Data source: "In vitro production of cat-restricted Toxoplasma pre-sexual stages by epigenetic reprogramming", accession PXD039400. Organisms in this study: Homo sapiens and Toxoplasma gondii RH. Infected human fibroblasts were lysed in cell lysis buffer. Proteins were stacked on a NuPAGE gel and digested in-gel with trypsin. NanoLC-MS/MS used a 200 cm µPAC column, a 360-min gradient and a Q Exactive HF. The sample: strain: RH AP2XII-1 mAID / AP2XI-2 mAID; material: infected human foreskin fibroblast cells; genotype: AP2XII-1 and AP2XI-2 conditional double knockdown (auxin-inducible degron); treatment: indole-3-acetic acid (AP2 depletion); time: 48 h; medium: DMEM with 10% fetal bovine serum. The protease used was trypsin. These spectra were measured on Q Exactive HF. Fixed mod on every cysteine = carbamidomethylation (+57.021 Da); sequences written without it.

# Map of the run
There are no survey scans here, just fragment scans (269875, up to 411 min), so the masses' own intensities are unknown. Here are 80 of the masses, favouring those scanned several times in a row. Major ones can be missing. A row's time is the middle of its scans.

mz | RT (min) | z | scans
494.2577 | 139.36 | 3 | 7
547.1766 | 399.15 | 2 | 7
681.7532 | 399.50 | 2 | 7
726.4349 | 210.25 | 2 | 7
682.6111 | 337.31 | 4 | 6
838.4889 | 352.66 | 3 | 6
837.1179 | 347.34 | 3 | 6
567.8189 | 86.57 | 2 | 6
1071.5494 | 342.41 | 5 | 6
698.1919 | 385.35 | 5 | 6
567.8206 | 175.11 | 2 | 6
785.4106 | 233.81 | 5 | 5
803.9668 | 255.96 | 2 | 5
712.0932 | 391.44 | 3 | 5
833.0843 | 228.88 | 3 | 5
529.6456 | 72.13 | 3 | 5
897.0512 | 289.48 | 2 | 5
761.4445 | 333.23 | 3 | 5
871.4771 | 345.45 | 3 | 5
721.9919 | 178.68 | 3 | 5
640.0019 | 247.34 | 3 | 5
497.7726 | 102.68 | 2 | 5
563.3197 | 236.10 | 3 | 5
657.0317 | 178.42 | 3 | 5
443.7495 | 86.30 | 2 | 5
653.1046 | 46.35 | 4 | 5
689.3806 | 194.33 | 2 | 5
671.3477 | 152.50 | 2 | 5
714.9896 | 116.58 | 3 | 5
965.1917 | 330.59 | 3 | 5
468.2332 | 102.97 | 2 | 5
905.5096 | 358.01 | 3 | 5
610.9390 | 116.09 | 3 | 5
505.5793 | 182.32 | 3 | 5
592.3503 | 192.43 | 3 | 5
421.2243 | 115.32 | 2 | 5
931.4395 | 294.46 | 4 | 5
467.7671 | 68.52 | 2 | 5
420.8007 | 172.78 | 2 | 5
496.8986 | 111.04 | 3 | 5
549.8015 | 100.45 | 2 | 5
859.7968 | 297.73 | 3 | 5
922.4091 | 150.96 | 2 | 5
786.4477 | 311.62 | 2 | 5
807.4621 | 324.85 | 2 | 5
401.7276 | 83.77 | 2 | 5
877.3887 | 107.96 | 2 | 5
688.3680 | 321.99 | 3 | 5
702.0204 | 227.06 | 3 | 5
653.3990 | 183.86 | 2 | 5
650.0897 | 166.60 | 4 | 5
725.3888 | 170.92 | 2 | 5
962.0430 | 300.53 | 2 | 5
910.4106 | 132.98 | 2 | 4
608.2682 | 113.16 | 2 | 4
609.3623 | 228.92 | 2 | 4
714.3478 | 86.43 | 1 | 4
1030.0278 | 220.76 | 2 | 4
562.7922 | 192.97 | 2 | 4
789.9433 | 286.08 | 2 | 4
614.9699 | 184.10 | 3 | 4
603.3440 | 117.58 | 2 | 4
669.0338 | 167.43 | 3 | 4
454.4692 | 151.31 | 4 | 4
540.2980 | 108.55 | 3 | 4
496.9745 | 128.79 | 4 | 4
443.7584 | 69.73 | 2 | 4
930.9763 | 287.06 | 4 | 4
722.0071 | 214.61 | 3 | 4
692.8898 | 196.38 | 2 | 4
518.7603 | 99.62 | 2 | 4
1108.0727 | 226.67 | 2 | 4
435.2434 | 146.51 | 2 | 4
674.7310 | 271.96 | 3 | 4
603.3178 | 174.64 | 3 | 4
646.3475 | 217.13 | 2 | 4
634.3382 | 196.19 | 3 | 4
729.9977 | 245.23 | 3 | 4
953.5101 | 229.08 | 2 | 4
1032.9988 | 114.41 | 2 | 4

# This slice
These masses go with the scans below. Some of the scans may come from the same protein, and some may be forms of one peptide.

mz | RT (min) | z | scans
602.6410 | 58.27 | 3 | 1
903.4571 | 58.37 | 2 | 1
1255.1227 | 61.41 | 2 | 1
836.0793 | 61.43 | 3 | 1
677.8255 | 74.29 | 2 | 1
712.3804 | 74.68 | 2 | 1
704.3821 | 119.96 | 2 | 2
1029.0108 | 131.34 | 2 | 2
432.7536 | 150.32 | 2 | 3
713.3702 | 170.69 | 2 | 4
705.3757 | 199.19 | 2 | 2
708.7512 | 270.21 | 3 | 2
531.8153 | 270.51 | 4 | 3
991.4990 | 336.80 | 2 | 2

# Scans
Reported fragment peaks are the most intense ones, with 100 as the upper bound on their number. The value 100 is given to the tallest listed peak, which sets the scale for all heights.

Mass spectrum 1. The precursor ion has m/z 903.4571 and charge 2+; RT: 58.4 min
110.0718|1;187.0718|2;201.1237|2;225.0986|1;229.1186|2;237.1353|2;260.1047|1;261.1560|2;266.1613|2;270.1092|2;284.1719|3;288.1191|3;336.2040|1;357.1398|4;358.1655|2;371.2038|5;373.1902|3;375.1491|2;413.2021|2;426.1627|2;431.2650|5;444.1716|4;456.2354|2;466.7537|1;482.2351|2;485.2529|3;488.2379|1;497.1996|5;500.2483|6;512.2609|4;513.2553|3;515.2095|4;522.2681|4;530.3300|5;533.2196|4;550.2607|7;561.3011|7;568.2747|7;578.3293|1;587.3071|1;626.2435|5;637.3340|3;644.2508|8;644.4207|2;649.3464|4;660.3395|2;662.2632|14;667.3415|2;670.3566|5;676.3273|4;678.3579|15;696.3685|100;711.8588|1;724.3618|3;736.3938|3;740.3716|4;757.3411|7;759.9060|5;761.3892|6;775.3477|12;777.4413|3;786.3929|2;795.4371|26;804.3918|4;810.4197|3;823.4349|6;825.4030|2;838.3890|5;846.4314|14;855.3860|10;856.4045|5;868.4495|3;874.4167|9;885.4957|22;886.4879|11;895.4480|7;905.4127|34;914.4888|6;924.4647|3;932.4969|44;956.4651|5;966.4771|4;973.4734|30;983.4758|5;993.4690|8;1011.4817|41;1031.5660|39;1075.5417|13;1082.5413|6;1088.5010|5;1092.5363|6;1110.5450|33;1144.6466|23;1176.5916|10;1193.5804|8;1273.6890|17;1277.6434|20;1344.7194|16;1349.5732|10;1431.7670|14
Candidates, best first:
  DATSSAEIVHVPVESHK | 99%
Protein: Immune mapped protein 2 N-terminal domain-containing protein (BN1205_078940, B6KAN6, Toxoplasma gondii)
Annotated peaks:
m/z 110.07: imm H
m/z 187.07: b2
m/z 201.12: internal-VE-CO
m/z 225.10: internal-SH
m/z 229.12: internal-VE
m/z 237.14: internal-VH
m/z 266.16: y2-H2O
m/z 270.11: b3-H2O
m/z 284.17: y2
m/z 288.12: b3
m/z 336.20: internal-VHV
m/z 357.14: b4-H2O
m/z 371.20: y3
m/z 375.15: b4
m/z 413.20: internal-PVES
m/z 444.17: b5-H2O
m/z 466.75: y8++
m/z 482.24: y4-H2O
m/z 500.25: y4
m/z 515.21: b6-H2O
m/z 533.22: b6
m/z 550.26: internal-PVESH
m/z 644.25: b7-H2O
m/z 662.26: b7
m/z 678.36: y6-H2O
m/z 696.37: y6
m/z 757.34: b8-H2O
m/z 759.91: y14++
m/z 775.35: b8
m/z 795.44: y7
m/z 810.42: y15++
m/z 856.40: b9-H2O
m/z 874.42: b9
m/z 914.49: y8-H2O
m/z 932.50: y8
m/z 983.48: a10
m/z 993.47: b10-H2O
m/z 1011.48: b10
m/z 1031.57: y9
m/z 1092.54: b11-H2O
m/z 1110.55: b11
m/z 1144.65: y10
m/z 1273.69: y11
m/z 1344.72: y12
m/z 1431.77: y13

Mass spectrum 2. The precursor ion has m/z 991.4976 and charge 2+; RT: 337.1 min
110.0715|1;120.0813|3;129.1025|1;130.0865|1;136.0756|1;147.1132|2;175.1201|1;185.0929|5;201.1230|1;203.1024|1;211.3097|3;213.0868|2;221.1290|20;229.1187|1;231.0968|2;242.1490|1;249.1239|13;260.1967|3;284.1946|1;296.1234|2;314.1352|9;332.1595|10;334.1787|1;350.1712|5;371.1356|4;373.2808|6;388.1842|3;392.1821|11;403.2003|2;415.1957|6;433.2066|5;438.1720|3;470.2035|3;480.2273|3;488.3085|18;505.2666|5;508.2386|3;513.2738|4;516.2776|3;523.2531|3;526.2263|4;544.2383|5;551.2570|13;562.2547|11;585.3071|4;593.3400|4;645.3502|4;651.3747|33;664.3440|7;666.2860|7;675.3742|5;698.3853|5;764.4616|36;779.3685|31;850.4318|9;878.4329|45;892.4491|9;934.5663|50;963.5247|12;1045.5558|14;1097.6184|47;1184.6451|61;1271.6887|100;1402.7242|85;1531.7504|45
Candidates, best first:
  TFTTEMSSYGLLYDLLK | 99%
Protein: Immune mapped protein 2 N-terminal domain-containing protein (BN1205_078940, B6KAN6, Toxoplasma gondii)
Annotated peaks:
m/z 120.08: imm F
m/z 129.10: y1-H2O
m/z 130.09: y1-NH3
m/z 136.08: imm Y
m/z 147.11: y1
m/z 185.09: internal-TT-H2O
m/z 201.12: internal-DL-CO
m/z 203.10: internal-TT
m/z 213.09: internal-TE-H2O
m/z 221.13: a2
m/z 229.12: internal-DL
m/z 231.10: internal-TE
m/z 249.12: b2
m/z 260.20: y2
m/z 284.19: internal-GLL
m/z 332.16: b3-H2O
m/z 334.18: internal-YGL
m/z 350.17: b3
m/z 373.28: y3
m/z 392.18: internal-LYD
m/z 433.21: b4-H2O
m/z 488.31: y4
m/z 505.27: internal-LLYD
m/z 562.25: b5-H2O
m/z 651.37: y5
m/z 764.46: y6
m/z 934.57: y8
m/z 1097.62: y9
m/z 1184.65: y10
m/z 1271.69: y11
m/z 1402.72: y12
m/z 1531.75: y13

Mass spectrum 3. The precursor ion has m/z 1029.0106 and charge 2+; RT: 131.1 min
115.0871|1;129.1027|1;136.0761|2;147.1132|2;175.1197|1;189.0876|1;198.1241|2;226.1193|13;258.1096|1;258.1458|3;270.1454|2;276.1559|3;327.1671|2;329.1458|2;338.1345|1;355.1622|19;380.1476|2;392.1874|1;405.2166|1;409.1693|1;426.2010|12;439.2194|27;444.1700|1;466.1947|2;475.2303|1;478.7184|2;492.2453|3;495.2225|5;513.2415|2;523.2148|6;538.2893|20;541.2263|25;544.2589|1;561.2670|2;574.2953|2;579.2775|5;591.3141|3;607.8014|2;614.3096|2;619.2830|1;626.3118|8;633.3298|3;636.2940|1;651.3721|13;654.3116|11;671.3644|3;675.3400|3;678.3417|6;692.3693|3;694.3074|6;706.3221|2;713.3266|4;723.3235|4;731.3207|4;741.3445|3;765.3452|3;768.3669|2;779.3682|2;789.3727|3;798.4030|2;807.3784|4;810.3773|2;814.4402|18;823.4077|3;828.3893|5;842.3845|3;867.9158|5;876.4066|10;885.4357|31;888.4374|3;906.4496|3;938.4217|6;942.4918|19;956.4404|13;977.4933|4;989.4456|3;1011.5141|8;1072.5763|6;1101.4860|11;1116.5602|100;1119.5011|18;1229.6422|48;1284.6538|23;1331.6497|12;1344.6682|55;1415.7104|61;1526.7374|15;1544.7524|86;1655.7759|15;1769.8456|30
Candidates, best first:
  TSVPQEADLSSGAYLVYEK | 99%
Protein: Immune mapped protein 2 N-terminal domain-containing protein (BN1205_078940, B6KAN6, Toxoplasma gondii)
Annotated peaks:
m/z 129.10: y1-H2O
m/z 136.08: imm Y
m/z 147.11: y1
m/z 189.09: b2
m/z 198.12: internal-PQ-CO
m/z 226.12: internal-PQ
m/z 258.11: internal-QE
m/z 258.15: y2-H2O
m/z 270.15: b3-H2O
m/z 276.16: y2
m/z 329.15: internal-QEA
m/z 355.16: internal-PQE
m/z 405.22: internal-GAYL
m/z 426.20: internal-PQEA
m/z 439.22: y3
m/z 538.29: y4
m/z 541.23: internal-PQEAD
m/z 651.37: y5
m/z 654.31: internal-PQEADL
m/z 814.44: y6
m/z 885.44: y16++
m/z 942.49: y8
m/z 1011.51: y9-H2O
m/z 1116.56: y10
m/z 1229.64: y11
m/z 1344.67: y12
m/z 1415.71: y13
m/z 1526.74: y14-H2O
m/z 1544.75: y14
m/z 1655.78: y15-NH3

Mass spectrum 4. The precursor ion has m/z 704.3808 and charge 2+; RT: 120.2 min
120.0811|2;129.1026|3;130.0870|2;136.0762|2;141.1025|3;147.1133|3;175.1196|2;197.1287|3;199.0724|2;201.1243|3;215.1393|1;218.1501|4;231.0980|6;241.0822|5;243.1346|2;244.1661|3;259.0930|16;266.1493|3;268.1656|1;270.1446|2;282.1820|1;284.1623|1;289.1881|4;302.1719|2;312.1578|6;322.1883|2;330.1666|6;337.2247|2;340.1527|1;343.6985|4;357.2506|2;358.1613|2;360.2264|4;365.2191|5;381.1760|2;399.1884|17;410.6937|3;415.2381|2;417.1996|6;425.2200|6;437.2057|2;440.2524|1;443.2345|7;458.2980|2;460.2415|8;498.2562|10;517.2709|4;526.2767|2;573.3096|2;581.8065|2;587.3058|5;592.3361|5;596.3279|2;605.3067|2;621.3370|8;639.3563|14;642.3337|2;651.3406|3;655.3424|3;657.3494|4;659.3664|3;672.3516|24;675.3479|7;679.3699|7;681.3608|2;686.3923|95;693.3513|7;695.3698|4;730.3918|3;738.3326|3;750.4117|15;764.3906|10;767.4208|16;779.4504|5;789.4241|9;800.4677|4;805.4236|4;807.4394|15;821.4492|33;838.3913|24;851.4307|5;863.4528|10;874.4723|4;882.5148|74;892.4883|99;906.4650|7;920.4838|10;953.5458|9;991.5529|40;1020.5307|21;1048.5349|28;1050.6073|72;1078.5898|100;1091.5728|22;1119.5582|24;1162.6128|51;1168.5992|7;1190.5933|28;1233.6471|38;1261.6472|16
Candidates, best first:
  EEVPAPVPMTLPK | 99%
Protein: Immune mapped protein 2 N-terminal domain-containing protein (BN1205_078940, B6KAN6, Toxoplasma gondii)
Annotated peaks:
m/z 129.10: y1-H2O
m/z 130.09: y1-NH3
m/z 147.11: y1
m/z 231.10: a2
m/z 241.08: b2-H2O
m/z 244.17: y2
m/z 259.09: b2
m/z 266.15: internal-PAP
m/z 268.17: internal-VPA
m/z 330.17: a3
m/z 340.15: b3-H2O
m/z 343.70: y6++
m/z 357.25: y3
m/z 358.16: b3
m/z 365.22: internal-VPAP
m/z 425.22: internal-PVPM
m/z 437.21: b4-H2O
m/z 443.23: internal-PMTL
m/z 458.30: y4
m/z 639.36: internal-PVPMTL
m/z 686.39: y6
m/z 882.51: y8
m/z 953.55: y9
m/z 1050.61: y10
m/z 1261.65: b12

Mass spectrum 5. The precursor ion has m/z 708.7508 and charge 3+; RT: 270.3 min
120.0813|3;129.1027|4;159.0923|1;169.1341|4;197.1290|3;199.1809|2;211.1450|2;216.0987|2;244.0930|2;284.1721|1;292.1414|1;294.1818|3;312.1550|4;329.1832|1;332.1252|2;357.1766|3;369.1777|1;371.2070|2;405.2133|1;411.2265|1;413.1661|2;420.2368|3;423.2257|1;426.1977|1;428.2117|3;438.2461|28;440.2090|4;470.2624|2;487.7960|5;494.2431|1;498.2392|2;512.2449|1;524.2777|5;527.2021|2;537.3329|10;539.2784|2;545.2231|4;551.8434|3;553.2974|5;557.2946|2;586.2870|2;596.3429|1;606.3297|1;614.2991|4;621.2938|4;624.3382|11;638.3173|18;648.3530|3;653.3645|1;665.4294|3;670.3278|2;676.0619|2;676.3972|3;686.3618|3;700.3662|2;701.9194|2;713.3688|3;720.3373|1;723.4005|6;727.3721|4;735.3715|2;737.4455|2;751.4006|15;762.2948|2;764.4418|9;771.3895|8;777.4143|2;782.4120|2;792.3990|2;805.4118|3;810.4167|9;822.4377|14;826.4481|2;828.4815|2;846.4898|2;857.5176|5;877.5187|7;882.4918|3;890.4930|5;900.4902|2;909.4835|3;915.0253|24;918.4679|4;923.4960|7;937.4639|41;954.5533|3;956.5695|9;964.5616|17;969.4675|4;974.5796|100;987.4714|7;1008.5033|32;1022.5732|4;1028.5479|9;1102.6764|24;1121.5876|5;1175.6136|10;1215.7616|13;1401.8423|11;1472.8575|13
Candidates, best first:
  VPVDGALAWLKPLVQVPGHK | 99%
Protein: Immune mapped protein 2 N-terminal domain-containing protein (BN1205_078940, B6KAN6, Toxoplasma gondii)
Annotated peaks:
m/z 129.10: y1-H2O
m/z 159.09: imm W
m/z 169.13: a2
m/z 197.13: b2
m/z 211.15: internal-PL
m/z 244.09: internal-DGA
m/z 284.17: y2
m/z 292.14: internal-PGH
m/z 312.16: internal-PVD
m/z 357.18: internal-DGAL
m/z 369.18: internal-PVDG
m/z 371.21: internal-LAW
m/z 411.23: b4
m/z 420.24: y4-H2O
m/z 438.25: y4
m/z 487.80: y9++
m/z 539.28: b6
m/z 551.84: y10++
m/z 553.30: internal-PVDGAL
m/z 648.35: y6-NH3
m/z 723.40: b8
m/z 764.44: y7
m/z 857.52: y16++
m/z 877.52: y8
m/z 909.48: b9
m/z 915.03: y17++
m/z 964.56: y18++
m/z 974.58: y9
m/z 1022.57: b10
m/z 1102.68: y10
m/z 1215.76: y11
m/z 1401.84: y12
m/z 1472.86: y13

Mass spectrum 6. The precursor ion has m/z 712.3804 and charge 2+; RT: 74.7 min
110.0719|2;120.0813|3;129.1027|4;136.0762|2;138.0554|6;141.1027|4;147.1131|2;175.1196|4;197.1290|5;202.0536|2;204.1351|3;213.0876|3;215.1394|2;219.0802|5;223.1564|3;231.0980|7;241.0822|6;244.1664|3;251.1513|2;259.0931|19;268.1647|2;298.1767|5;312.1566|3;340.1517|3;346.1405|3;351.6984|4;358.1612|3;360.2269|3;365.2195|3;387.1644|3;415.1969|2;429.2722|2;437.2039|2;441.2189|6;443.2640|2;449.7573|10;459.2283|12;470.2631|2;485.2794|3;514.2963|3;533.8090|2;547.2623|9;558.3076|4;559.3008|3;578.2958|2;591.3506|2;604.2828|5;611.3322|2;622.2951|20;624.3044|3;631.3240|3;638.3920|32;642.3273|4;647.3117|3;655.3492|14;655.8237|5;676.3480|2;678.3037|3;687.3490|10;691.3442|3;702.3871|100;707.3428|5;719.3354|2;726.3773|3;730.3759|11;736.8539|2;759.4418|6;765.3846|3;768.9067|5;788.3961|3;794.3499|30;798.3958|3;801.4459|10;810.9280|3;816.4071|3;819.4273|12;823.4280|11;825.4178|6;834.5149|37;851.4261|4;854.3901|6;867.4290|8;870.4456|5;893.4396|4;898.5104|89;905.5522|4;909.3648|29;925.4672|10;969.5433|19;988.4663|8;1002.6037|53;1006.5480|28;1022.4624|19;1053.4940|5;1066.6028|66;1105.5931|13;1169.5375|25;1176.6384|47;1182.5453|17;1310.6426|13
Against scan 4, the neutral mass is about 16.00 Da heavier. Recurring here: that scan's b2, b3, y1 and y2. Shifted by that mass, divided by the ion's charge: that scan's y6 to 702.39, y6++ to 351.70, y8 to 898.51, y9 to 969.54, y10 to 1066.60.
Candidates, best first:
  EEVPAPVPM[Oxidation]TLPK | 99%
Protein: Immune mapped protein 2 N-terminal domain-containing protein (BN1205_078940, B6KAN6, Toxoplasma gondii)
Annotated peaks:
m/z 129.10: y1-H2O
m/z 147.11: y1
m/z 231.10: a2
m/z 241.08: b2-H2O
m/z 244.17: y2
m/z 259.09: b2
m/z 268.16: internal-VPA
m/z 340.15: b3-H2O
m/z 351.70: y6++
m/z 358.16: b3
m/z 365.22: internal-VPAP
m/z 437.20: b4-H2O
m/z 441.22: internal-PVPM[Oxidation]
m/z 449.76: y8++
m/z 459.23: internal-PM[Oxidation]TL
m/z 485.28: y9++
m/z 533.81: y10++
m/z 638.39: y6-CH4SO
m/z 655.35: internal-PVPM[Oxidation]TL
m/z 702.39: y6
m/z 801.45: y7
m/z 819.43: b8
m/z 834.51: y8-CH4SO
m/z 898.51: y8
m/z 905.55: y9-CH4SO
m/z 969.54: y9
m/z 1002.60: y10-CH4SO
m/z 1066.60: y10

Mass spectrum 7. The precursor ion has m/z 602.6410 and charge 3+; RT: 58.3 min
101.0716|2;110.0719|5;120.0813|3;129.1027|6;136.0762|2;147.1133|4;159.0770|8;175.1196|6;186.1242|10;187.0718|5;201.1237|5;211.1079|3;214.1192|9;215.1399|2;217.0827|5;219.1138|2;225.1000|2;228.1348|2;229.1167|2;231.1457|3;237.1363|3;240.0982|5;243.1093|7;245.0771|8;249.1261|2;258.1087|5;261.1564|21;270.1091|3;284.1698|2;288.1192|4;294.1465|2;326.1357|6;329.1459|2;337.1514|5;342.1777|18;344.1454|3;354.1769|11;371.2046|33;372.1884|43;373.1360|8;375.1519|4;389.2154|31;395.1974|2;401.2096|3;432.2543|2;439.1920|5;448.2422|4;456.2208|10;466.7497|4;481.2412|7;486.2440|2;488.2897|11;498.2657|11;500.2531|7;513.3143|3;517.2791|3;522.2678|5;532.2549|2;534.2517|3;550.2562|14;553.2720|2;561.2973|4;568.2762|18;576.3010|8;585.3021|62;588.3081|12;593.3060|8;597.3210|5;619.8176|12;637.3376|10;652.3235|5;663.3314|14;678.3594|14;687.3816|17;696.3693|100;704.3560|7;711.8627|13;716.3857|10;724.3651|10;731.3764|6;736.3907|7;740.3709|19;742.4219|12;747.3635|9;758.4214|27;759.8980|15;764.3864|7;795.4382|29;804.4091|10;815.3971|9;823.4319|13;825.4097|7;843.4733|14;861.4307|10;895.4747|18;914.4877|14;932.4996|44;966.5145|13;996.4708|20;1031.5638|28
Same neutral mass as scan 1, in a different charge state and at about the same time. The peaks in common include scan 1's y3, y4, y6, y7, y8, y8++, y9 and y14++.
Candidates, best first:
  DATSSAEIVHVPVESHK | 99%
Protein: Immune mapped protein 2 N-terminal domain-containing protein (BN1205_078940, B6KAN6, Toxoplasma gondii)
Annotated peaks:
m/z 110.07: imm H
m/z 129.10: y1-H2O
m/z 147.11: y1
m/z 159.08: a2
m/z 187.07: b2
m/z 270.11: b3-H2O
m/z 284.17: y2
m/z 288.12: b3
m/z 354.18: y3-NH3
m/z 371.20: y3
m/z 375.15: b4
m/z 389.22: y7-H2O++
m/z 466.75: y8++
m/z 500.25: y4
m/z 678.36: y6-H2O
m/z 696.37: y6
m/z 716.39: y13++
m/z 759.90: y14++
m/z 795.44: y7
m/z 914.49: y8-H2O
m/z 932.50: y8
m/z 1031.56: y9
Probable co-eluting peptide: ESLGPSSGGAAHAVAEAAAR, 3+, precursor 603.64. Ions: y1 175.12, b2 217.08, y6 588.31, y7 687.38, y8 758.42, y9 895.47, y10 966.51

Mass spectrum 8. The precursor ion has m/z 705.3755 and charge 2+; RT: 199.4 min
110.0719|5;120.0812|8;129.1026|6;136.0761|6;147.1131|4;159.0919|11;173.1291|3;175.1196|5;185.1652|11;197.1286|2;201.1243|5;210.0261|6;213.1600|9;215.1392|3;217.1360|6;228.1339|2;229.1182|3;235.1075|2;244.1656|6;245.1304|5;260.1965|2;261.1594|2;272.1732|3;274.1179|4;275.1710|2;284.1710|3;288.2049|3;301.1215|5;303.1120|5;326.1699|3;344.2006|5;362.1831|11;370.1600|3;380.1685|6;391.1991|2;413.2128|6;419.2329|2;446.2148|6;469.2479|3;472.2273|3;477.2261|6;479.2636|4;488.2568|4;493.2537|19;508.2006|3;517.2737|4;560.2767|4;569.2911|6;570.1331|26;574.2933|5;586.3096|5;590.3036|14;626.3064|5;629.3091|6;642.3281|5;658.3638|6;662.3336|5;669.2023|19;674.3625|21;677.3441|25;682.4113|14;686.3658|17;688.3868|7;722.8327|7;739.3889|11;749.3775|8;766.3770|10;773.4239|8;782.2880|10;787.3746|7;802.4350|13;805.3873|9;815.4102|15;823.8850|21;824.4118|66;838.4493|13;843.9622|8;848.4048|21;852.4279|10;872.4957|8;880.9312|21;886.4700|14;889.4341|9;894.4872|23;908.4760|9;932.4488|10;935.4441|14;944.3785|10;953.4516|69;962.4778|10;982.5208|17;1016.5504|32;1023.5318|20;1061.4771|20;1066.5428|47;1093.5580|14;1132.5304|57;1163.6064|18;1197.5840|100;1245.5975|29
Candidates, best first:
  VIMLEFSLDSAGK | 99%
Protein: Immune mapped protein 2 N-terminal domain-containing protein (BN1205_078940, B6KAN6, Toxoplasma gondii)
Annotated peaks:
m/z 120.08: imm F
m/z 129.10: y1-H2O
m/z 147.11: y1
m/z 185.17: a2
m/z 213.16: b2
m/z 275.17: y3
m/z 344.20: b3
m/z 477.23: y5
m/z 590.30: y6
m/z 677.34: y7
m/z 824.41: y8
m/z 935.44: y9-H2O
m/z 953.45: y9
m/z 1066.54: y10
m/z 1197.58: y11
m/z 1245.60: b12-H2O

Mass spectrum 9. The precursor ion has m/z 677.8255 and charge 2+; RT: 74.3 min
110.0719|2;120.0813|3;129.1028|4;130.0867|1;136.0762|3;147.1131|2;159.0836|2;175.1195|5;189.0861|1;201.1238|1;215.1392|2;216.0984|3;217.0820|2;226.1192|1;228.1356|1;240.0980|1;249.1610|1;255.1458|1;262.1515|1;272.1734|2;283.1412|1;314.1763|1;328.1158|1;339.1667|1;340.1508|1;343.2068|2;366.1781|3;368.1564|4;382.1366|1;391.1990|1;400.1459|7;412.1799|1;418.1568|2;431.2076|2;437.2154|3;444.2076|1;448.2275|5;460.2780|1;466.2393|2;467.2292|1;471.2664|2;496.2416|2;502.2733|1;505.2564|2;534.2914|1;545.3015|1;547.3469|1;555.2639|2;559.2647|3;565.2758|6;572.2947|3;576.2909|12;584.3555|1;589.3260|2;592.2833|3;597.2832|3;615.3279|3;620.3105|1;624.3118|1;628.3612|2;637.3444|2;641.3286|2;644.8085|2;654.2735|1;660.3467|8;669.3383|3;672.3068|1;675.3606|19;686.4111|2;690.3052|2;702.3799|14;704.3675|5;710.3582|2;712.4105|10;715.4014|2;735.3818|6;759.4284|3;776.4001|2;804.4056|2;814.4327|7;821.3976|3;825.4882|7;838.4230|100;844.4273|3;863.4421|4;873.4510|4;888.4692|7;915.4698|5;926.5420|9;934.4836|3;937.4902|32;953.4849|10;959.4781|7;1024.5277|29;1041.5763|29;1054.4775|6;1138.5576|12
Candidates, best first:
  DTNSVYVQWSR | 99%
Protein: Immune mapped protein 2 N-terminal domain-containing protein (BN1205_078940, B6KAN6, Toxoplasma gondii)
Annotated peaks:
m/z 136.08: imm Y
m/z 175.12: y1
m/z 189.09: a2
m/z 216.10: internal-TN
m/z 217.08: b2
m/z 228.14: internal-VQ
m/z 262.15: y2
m/z 391.20: internal-YVQ
m/z 400.15: b4-H2O
m/z 418.16: b4
m/z 431.21: y3-NH3
m/z 448.23: y3
m/z 559.26: y4-NH3
m/z 576.29: y4
m/z 620.31: y10++
m/z 675.36: y5
m/z 821.40: y6-NH3
m/z 838.42: y6
m/z 937.49: y7
m/z 1024.53: y8
m/z 1138.56: y9

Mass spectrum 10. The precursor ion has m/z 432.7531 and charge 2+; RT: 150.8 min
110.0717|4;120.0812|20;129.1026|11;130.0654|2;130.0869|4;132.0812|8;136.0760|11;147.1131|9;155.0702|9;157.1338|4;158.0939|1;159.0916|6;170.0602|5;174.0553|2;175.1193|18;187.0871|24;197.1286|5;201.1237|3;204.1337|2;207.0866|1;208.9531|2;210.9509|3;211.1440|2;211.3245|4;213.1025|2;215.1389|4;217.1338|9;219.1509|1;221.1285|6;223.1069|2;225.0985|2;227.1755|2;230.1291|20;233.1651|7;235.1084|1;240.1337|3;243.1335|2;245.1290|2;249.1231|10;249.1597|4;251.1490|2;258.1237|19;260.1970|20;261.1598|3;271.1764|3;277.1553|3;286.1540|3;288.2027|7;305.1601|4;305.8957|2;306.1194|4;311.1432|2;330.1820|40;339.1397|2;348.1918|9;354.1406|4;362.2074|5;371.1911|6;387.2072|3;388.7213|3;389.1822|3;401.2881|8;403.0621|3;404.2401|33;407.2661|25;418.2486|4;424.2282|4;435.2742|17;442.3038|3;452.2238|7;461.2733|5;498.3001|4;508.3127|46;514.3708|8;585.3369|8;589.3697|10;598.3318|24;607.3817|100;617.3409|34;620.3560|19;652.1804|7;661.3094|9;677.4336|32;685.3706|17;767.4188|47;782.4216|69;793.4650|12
Candidates, best first:
  AWVTFLK | 99%
Protein: Immune mapped protein 2 N-terminal domain-containing protein (BN1205_078940, B6KAN6, Toxoplasma gondii)
Annotated peaks:
m/z 120.08: imm F
m/z 129.10: y1-H2O
m/z 130.09: y1-NH3
m/z 147.11: y1
m/z 159.09: imm W
m/z 230.13: a2
m/z 258.12: b2
m/z 260.20: y2
m/z 330.18: internal-VTF-H2O
m/z 348.19: internal-VTF
m/z 362.21: internal-TFL
m/z 388.72: y6-NH3++
m/z 407.27: y3
m/z 461.27: internal-VTFL
m/z 508.31: y4
m/z 589.37: y5-H2O
m/z 607.38: y5
m/z 793.47: y6

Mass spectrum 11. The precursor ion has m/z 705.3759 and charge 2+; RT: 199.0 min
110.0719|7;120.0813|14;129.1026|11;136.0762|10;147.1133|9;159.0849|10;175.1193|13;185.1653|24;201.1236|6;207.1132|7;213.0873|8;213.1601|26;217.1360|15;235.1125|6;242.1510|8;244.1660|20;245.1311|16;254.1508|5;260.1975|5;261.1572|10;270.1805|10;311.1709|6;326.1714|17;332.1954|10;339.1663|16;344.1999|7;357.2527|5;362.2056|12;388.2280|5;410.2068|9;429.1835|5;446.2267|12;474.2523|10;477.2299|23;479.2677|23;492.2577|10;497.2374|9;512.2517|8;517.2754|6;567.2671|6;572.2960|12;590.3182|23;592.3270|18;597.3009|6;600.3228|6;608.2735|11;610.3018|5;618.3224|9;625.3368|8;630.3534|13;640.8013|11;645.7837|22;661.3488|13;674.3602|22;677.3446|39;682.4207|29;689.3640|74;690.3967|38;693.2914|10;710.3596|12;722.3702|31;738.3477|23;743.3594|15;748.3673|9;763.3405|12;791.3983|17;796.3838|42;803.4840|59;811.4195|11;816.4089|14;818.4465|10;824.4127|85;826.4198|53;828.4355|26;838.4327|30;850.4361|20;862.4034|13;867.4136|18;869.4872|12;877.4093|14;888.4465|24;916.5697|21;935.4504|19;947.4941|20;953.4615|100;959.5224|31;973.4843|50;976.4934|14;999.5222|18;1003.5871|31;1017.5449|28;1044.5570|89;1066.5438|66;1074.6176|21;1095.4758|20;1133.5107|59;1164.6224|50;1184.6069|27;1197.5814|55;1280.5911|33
Same precursor as scan 8 and at about the same time. Recurring here: that scan's y1, y5, y6, y7, y8, y9, y10 and y11.
Candidates, best first:
  VIMLEFSLDSAGK | 99%
Protein: Immune mapped protein 2 N-terminal domain-containing protein (BN1205_078940, B6KAN6, Toxoplasma gondii)
Annotated peaks:
m/z 120.08: imm F
m/z 129.10: y1-H2O
m/z 147.11: y1
m/z 185.17: a2
m/z 213.16: b2
m/z 344.20: b3
m/z 362.21: y4
m/z 477.23: y5
m/z 572.30: y6-H2O
m/z 590.32: y6
m/z 677.34: y7
m/z 824.41: y8
m/z 935.45: y9-H2O
m/z 953.46: y9
m/z 1066.54: y10
m/z 1197.58: y11

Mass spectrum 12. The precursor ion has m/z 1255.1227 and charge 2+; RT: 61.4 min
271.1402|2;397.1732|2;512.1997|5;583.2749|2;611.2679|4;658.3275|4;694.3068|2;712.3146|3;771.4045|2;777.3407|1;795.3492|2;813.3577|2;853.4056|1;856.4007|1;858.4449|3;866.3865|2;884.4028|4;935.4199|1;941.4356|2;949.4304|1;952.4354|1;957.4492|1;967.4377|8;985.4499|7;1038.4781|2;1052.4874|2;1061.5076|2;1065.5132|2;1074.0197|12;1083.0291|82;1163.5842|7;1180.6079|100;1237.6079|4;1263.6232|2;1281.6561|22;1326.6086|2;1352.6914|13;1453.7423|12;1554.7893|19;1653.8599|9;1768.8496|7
Candidates, best first:
  GNVAPPSDDVTTATPPQSIGNSAGPR via the M+3 peak | 90%
Protein: Immune mapped protein 2 N-terminal domain-containing protein (BN1205_078940, B6KAN6, Toxoplasma gondii)
Annotated peaks:
m/z 271.14: b3
m/z 397.17: internal-PPSD
m/z 512.20: internal-PPSDD
m/z 611.27: internal-PPSDDV
m/z 658.33: y7
m/z 771.40: y8
m/z 858.44: y9
m/z 935.42: b10-NH3
m/z 952.44: b10
m/z 1074.02: y22-H2O++
m/z 1083.03: y22++
m/z 1163.58: y12-NH3
m/z 1180.61: y12
m/z 1281.66: y13
m/z 1326.61: b14
m/z 1352.69: y14
m/z 1453.74: y15
m/z 1554.79: y16
m/z 1653.86: y17

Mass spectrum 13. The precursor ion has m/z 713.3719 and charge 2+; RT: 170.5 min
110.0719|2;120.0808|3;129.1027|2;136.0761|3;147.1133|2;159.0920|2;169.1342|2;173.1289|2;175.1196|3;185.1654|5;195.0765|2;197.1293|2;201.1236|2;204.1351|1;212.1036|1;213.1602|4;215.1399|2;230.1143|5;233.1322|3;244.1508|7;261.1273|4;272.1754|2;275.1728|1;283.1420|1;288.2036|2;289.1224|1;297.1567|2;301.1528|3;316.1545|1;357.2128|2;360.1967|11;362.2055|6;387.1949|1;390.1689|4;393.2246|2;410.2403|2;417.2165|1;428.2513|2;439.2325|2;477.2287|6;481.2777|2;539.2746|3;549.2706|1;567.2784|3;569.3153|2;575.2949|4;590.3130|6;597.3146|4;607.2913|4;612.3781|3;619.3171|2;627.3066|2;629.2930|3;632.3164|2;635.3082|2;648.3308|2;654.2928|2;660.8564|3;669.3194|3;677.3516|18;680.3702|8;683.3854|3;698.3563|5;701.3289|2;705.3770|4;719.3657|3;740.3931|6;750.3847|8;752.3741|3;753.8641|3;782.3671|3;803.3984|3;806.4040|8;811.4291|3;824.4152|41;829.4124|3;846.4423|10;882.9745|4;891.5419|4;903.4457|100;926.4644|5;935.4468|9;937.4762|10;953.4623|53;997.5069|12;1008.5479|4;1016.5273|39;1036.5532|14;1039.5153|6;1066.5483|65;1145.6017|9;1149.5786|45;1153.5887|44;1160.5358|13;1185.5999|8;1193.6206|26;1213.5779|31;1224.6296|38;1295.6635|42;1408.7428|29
Compared with scan 11, the neutral mass is about 15.99 Da heavier. Recurring here: that scan's y1, y4, y5, y6, y7, y8, y9 and y10. Shifted by that mass: that scan's b3 to 360.20, y11 to 1213.58.
Candidates, best first:
  VIM[Oxidation]LEFSLDSAGK | 99%
Protein: Immune mapped protein 2 N-terminal domain-containing protein (BN1205_078940, B6KAN6, Toxoplasma gondii)
Annotated peaks:
m/z 120.08: imm F
m/z 129.10: y1-H2O
m/z 147.11: y1
m/z 185.17: a2
m/z 204.14: y2
m/z 213.16: b2
m/z 275.17: y3
m/z 360.20: b3
m/z 362.21: y4
m/z 390.17: internal-M[Oxidation]LE
m/z 477.23: y5
m/z 575.29: y11-CH4SO++
m/z 590.31: y6
m/z 607.29: y11++
m/z 677.35: y7
m/z 806.40: y8-H2O
m/z 824.42: y8
m/z 935.45: y9-H2O
m/z 953.46: y9
m/z 1066.55: y10
m/z 1149.58: y11-CH4SO
m/z 1213.58: y11

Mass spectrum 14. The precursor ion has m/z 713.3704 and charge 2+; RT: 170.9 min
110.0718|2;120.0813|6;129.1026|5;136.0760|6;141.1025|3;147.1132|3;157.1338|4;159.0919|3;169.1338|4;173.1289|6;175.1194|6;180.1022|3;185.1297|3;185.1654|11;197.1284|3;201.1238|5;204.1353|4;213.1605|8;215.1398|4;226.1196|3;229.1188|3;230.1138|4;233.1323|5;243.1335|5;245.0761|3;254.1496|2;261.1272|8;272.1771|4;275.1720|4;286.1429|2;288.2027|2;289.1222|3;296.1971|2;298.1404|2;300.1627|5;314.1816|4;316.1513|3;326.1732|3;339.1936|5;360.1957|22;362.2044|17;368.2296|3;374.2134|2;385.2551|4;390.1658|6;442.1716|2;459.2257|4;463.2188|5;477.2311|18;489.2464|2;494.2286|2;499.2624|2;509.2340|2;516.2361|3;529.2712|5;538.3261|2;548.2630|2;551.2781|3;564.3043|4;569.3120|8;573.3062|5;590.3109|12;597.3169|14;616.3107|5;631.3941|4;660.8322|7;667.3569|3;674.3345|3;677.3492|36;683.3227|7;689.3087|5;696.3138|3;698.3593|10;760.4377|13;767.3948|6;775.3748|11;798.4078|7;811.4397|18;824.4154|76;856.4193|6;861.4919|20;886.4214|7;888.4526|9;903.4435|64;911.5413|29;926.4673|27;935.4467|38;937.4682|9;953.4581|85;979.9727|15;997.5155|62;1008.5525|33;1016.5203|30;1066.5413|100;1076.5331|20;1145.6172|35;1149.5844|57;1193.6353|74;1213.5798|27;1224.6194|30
The same precursor as scan 13 and at about the same time. The peaks in common include that scan's y4, y5, y6, y7, y8, y9, y10 and y11.
Candidates, best first:
  VIM[Oxidation]LEFSLDSAGK | 99%
Protein: Immune mapped protein 2 N-terminal domain-containing protein (BN1205_078940, B6KAN6, Toxoplasma gondii)
Annotated peaks:
m/z 120.08: imm F
m/z 129.10: y1-H2O
m/z 147.11: y1
m/z 185.17: a2
m/z 204.14: y2
m/z 213.16: b2
m/z 275.17: y3
m/z 296.20: b3-CH4SO
m/z 298.14: internal-SLD-H2O
m/z 316.15: internal-SLD
m/z 360.20: b3
m/z 362.20: y4
m/z 374.21: internal-IM[Oxidation]L
m/z 459.23: y5-H2O
m/z 463.22: internal-FSLD
m/z 477.23: y5
m/z 538.33: b5-CH4SO
m/z 590.31: y6
m/z 677.35: y7
m/z 824.42: y8
m/z 935.45: y9-H2O
m/z 953.46: y9
m/z 1066.54: y10
m/z 1149.58: y11-CH4SO
m/z 1213.58: y11

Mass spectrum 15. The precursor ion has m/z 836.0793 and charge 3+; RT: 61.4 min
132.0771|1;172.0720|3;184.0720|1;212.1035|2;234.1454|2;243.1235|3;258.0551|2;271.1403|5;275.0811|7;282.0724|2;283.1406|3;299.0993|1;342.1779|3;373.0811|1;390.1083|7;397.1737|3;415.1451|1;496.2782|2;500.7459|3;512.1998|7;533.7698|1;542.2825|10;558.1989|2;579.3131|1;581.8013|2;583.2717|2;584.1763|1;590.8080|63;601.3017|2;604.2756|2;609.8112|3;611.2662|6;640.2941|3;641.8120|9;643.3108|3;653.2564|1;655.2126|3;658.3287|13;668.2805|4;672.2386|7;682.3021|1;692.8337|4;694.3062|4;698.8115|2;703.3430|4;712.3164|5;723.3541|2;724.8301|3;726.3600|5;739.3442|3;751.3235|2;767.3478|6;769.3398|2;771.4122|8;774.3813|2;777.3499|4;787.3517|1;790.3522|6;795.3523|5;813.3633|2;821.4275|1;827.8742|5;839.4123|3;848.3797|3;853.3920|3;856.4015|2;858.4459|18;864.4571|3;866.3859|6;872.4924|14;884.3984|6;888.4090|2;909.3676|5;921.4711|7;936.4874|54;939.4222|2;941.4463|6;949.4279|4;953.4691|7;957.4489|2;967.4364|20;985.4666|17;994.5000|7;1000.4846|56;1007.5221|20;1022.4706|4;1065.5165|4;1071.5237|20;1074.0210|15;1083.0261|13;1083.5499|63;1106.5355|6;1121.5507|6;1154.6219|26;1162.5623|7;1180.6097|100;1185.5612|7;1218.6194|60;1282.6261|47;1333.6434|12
Candidates, best first:
  GNVAPPSDDVTTATPPQSIGNSAGPR | 90%
Protein: Immune mapped protein 2 N-terminal domain-containing protein (BN1205_078940, B6KAN6, Toxoplasma gondii)
Annotated peaks:
m/z 172.07: b2
m/z 271.14: b3
m/z 342.18: b4
m/z 397.17: internal-PPSD
m/z 415.15: internal-PSDD
m/z 512.20: internal-PPSDD
m/z 533.77: y11-NH3++
m/z 542.28: y11++
m/z 581.80: y12-H2O++
m/z 590.81: y12++
m/z 601.30: y6
m/z 611.27: internal-PPSDDV
m/z 658.33: y7
m/z 771.41: y8
m/z 858.45: y9
m/z 1074.02: y22-H2O++
m/z 1083.03: y22++
m/z 1083.55: y11
m/z 1180.61: y12
Probable co-eluting peptide: NCDPNAPLM[Oxidation]M[Oxidation]YVSK, 2+, precursor 836.36. Ions: y2 234.15, b2 275.08, b3 390.11, y4 496.28, y5 643.31, b6 672.24, y6 790.35, y8 1000.48, y9 1071.52, y10 1185.56, y11 1282.63

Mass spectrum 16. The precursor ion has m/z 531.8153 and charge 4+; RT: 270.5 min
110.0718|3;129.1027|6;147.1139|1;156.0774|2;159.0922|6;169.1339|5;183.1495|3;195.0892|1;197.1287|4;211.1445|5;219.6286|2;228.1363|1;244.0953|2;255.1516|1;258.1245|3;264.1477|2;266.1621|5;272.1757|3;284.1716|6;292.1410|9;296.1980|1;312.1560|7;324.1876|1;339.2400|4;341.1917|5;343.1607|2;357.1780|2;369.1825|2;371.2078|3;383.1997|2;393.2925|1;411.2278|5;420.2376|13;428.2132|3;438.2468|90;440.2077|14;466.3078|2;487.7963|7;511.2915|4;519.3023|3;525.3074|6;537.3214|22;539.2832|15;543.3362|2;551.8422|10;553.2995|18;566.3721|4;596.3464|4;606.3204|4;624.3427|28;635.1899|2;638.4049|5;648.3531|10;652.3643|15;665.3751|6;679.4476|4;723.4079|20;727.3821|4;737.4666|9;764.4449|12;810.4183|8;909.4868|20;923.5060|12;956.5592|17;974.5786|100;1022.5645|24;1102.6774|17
Same neutral mass as scan 5, at another charge and at about the same time. The peaks in common include scan 5's b10, y2, y4, y7, y9, y9++, y10 and y10++.
Candidates, best first:
  VPVDGALAWLKPLVQVPGHK | 99%
Protein: Immune mapped protein 2 N-terminal domain-containing protein (BN1205_078940, B6KAN6, Toxoplasma gondii)
Annotated peaks:
m/z 110.07: imm H
m/z 129.10: y1-H2O
m/z 147.11: y1
m/z 159.09: imm W
m/z 169.13: a2
m/z 183.15: internal-PL-CO
m/z 195.09: internal-GH
m/z 197.13: b2
m/z 211.14: internal-PL
m/z 219.63: y4++
m/z 228.14: internal-VQ
m/z 244.10: internal-DGA
m/z 258.12: internal-AW
m/z 266.16: y2-H2O
m/z 284.17: y2
m/z 292.14: internal-PGH
m/z 296.20: b3
m/z 312.16: internal-PVD
m/z 339.24: internal-LKP
m/z 341.19: y3
m/z 343.16: internal-VDGA
m/z 357.18: internal-DGAL
m/z 371.21: internal-LAW
m/z 411.23: b4
m/z 420.24: y4-H2O
m/z 438.25: y4
m/z 487.80: y9++
m/z 511.29: a6
m/z 537.32: y5
m/z 539.28: b6
m/z 543.34: y10-NH3++
m/z 551.84: y10++
m/z 553.30: internal-PVDGAL
m/z 648.35: y6-NH3
m/z 652.36: b7
m/z 665.38: y6
m/z 723.41: b8
m/z 764.44: y7
m/z 909.49: b9
m/z 974.58: y9
m/z 1022.56: b10
m/z 1102.68: y10

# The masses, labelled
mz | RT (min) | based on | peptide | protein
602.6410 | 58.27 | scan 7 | DATSSAEIVHVPVESHK | Immune mapped protein 2 N-terminal domain-containing protein (B6KAN6)
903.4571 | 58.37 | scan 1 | DATSSAEIVHVPVESHK | Immune mapped protein 2 N-terminal domain-containing protein (B6KAN6)
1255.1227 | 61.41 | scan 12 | GNVAPPSDDVTTATPPQSIGNSAGPR via the M+3 peak | Immune mapped protein 2 N-terminal domain-containing protein (B6KAN6)
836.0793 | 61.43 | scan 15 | GNVAPPSDDVTTATPPQSIGNSAGPR | Immune mapped protein 2 N-terminal domain-containing protein (B6KAN6)
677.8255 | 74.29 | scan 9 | DTNSVYVQWSR | Immune mapped protein 2 N-terminal domain-containing protein (B6KAN6)
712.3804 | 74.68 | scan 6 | EEVPAPVPM[Oxidation]TLPK | Immune mapped protein 2 N-terminal domain-containing protein (B6KAN6)
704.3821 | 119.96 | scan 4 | EEVPAPVPMTLPK | Immune mapped protein 2 N-terminal domain-containing protein (B6KAN6)
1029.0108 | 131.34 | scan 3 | TSVPQEADLSSGAYLVYEK | Immune mapped protein 2 N-terminal domain-containing protein (B6KAN6)
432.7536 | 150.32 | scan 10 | AWVTFLK | Immune mapped protein 2 N-terminal domain-containing protein (B6KAN6)
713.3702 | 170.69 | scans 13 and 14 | VIM[Oxidation]LEFSLDSAGK | Immune mapped protein 2 N-terminal domain-containing protein (B6KAN6)
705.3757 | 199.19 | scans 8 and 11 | VIMLEFSLDSAGK | Immune mapped protein 2 N-terminal domain-containing protein (B6KAN6)
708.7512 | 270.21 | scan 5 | VPVDGALAWLKPLVQVPGHK | Immune mapped protein 2 N-terminal domain-containing protein (B6KAN6)
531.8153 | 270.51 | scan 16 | VPVDGALAWLKPLVQVPGHK | Immune mapped protein 2 N-terminal domain-containing protein (B6KAN6)
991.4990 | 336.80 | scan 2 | TFTTEMSSYGLLYDLLK | Immune mapped protein 2 N-terminal domain-containing protein (B6KAN6)

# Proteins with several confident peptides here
- Scans 1, 2, 3, 4, 5, 6, 7, 8, 9, 10, 11, 12, 13, 14, 15 and 16: 9 peptides of Immune mapped protein 2 N-terminal domain-containing protein (BN1205_078940, B6KAN6, Toxoplasma gondii). These scans cover residues 11-53, 83-95, 102-151, 174-180 and 205-234 of its 278 residues.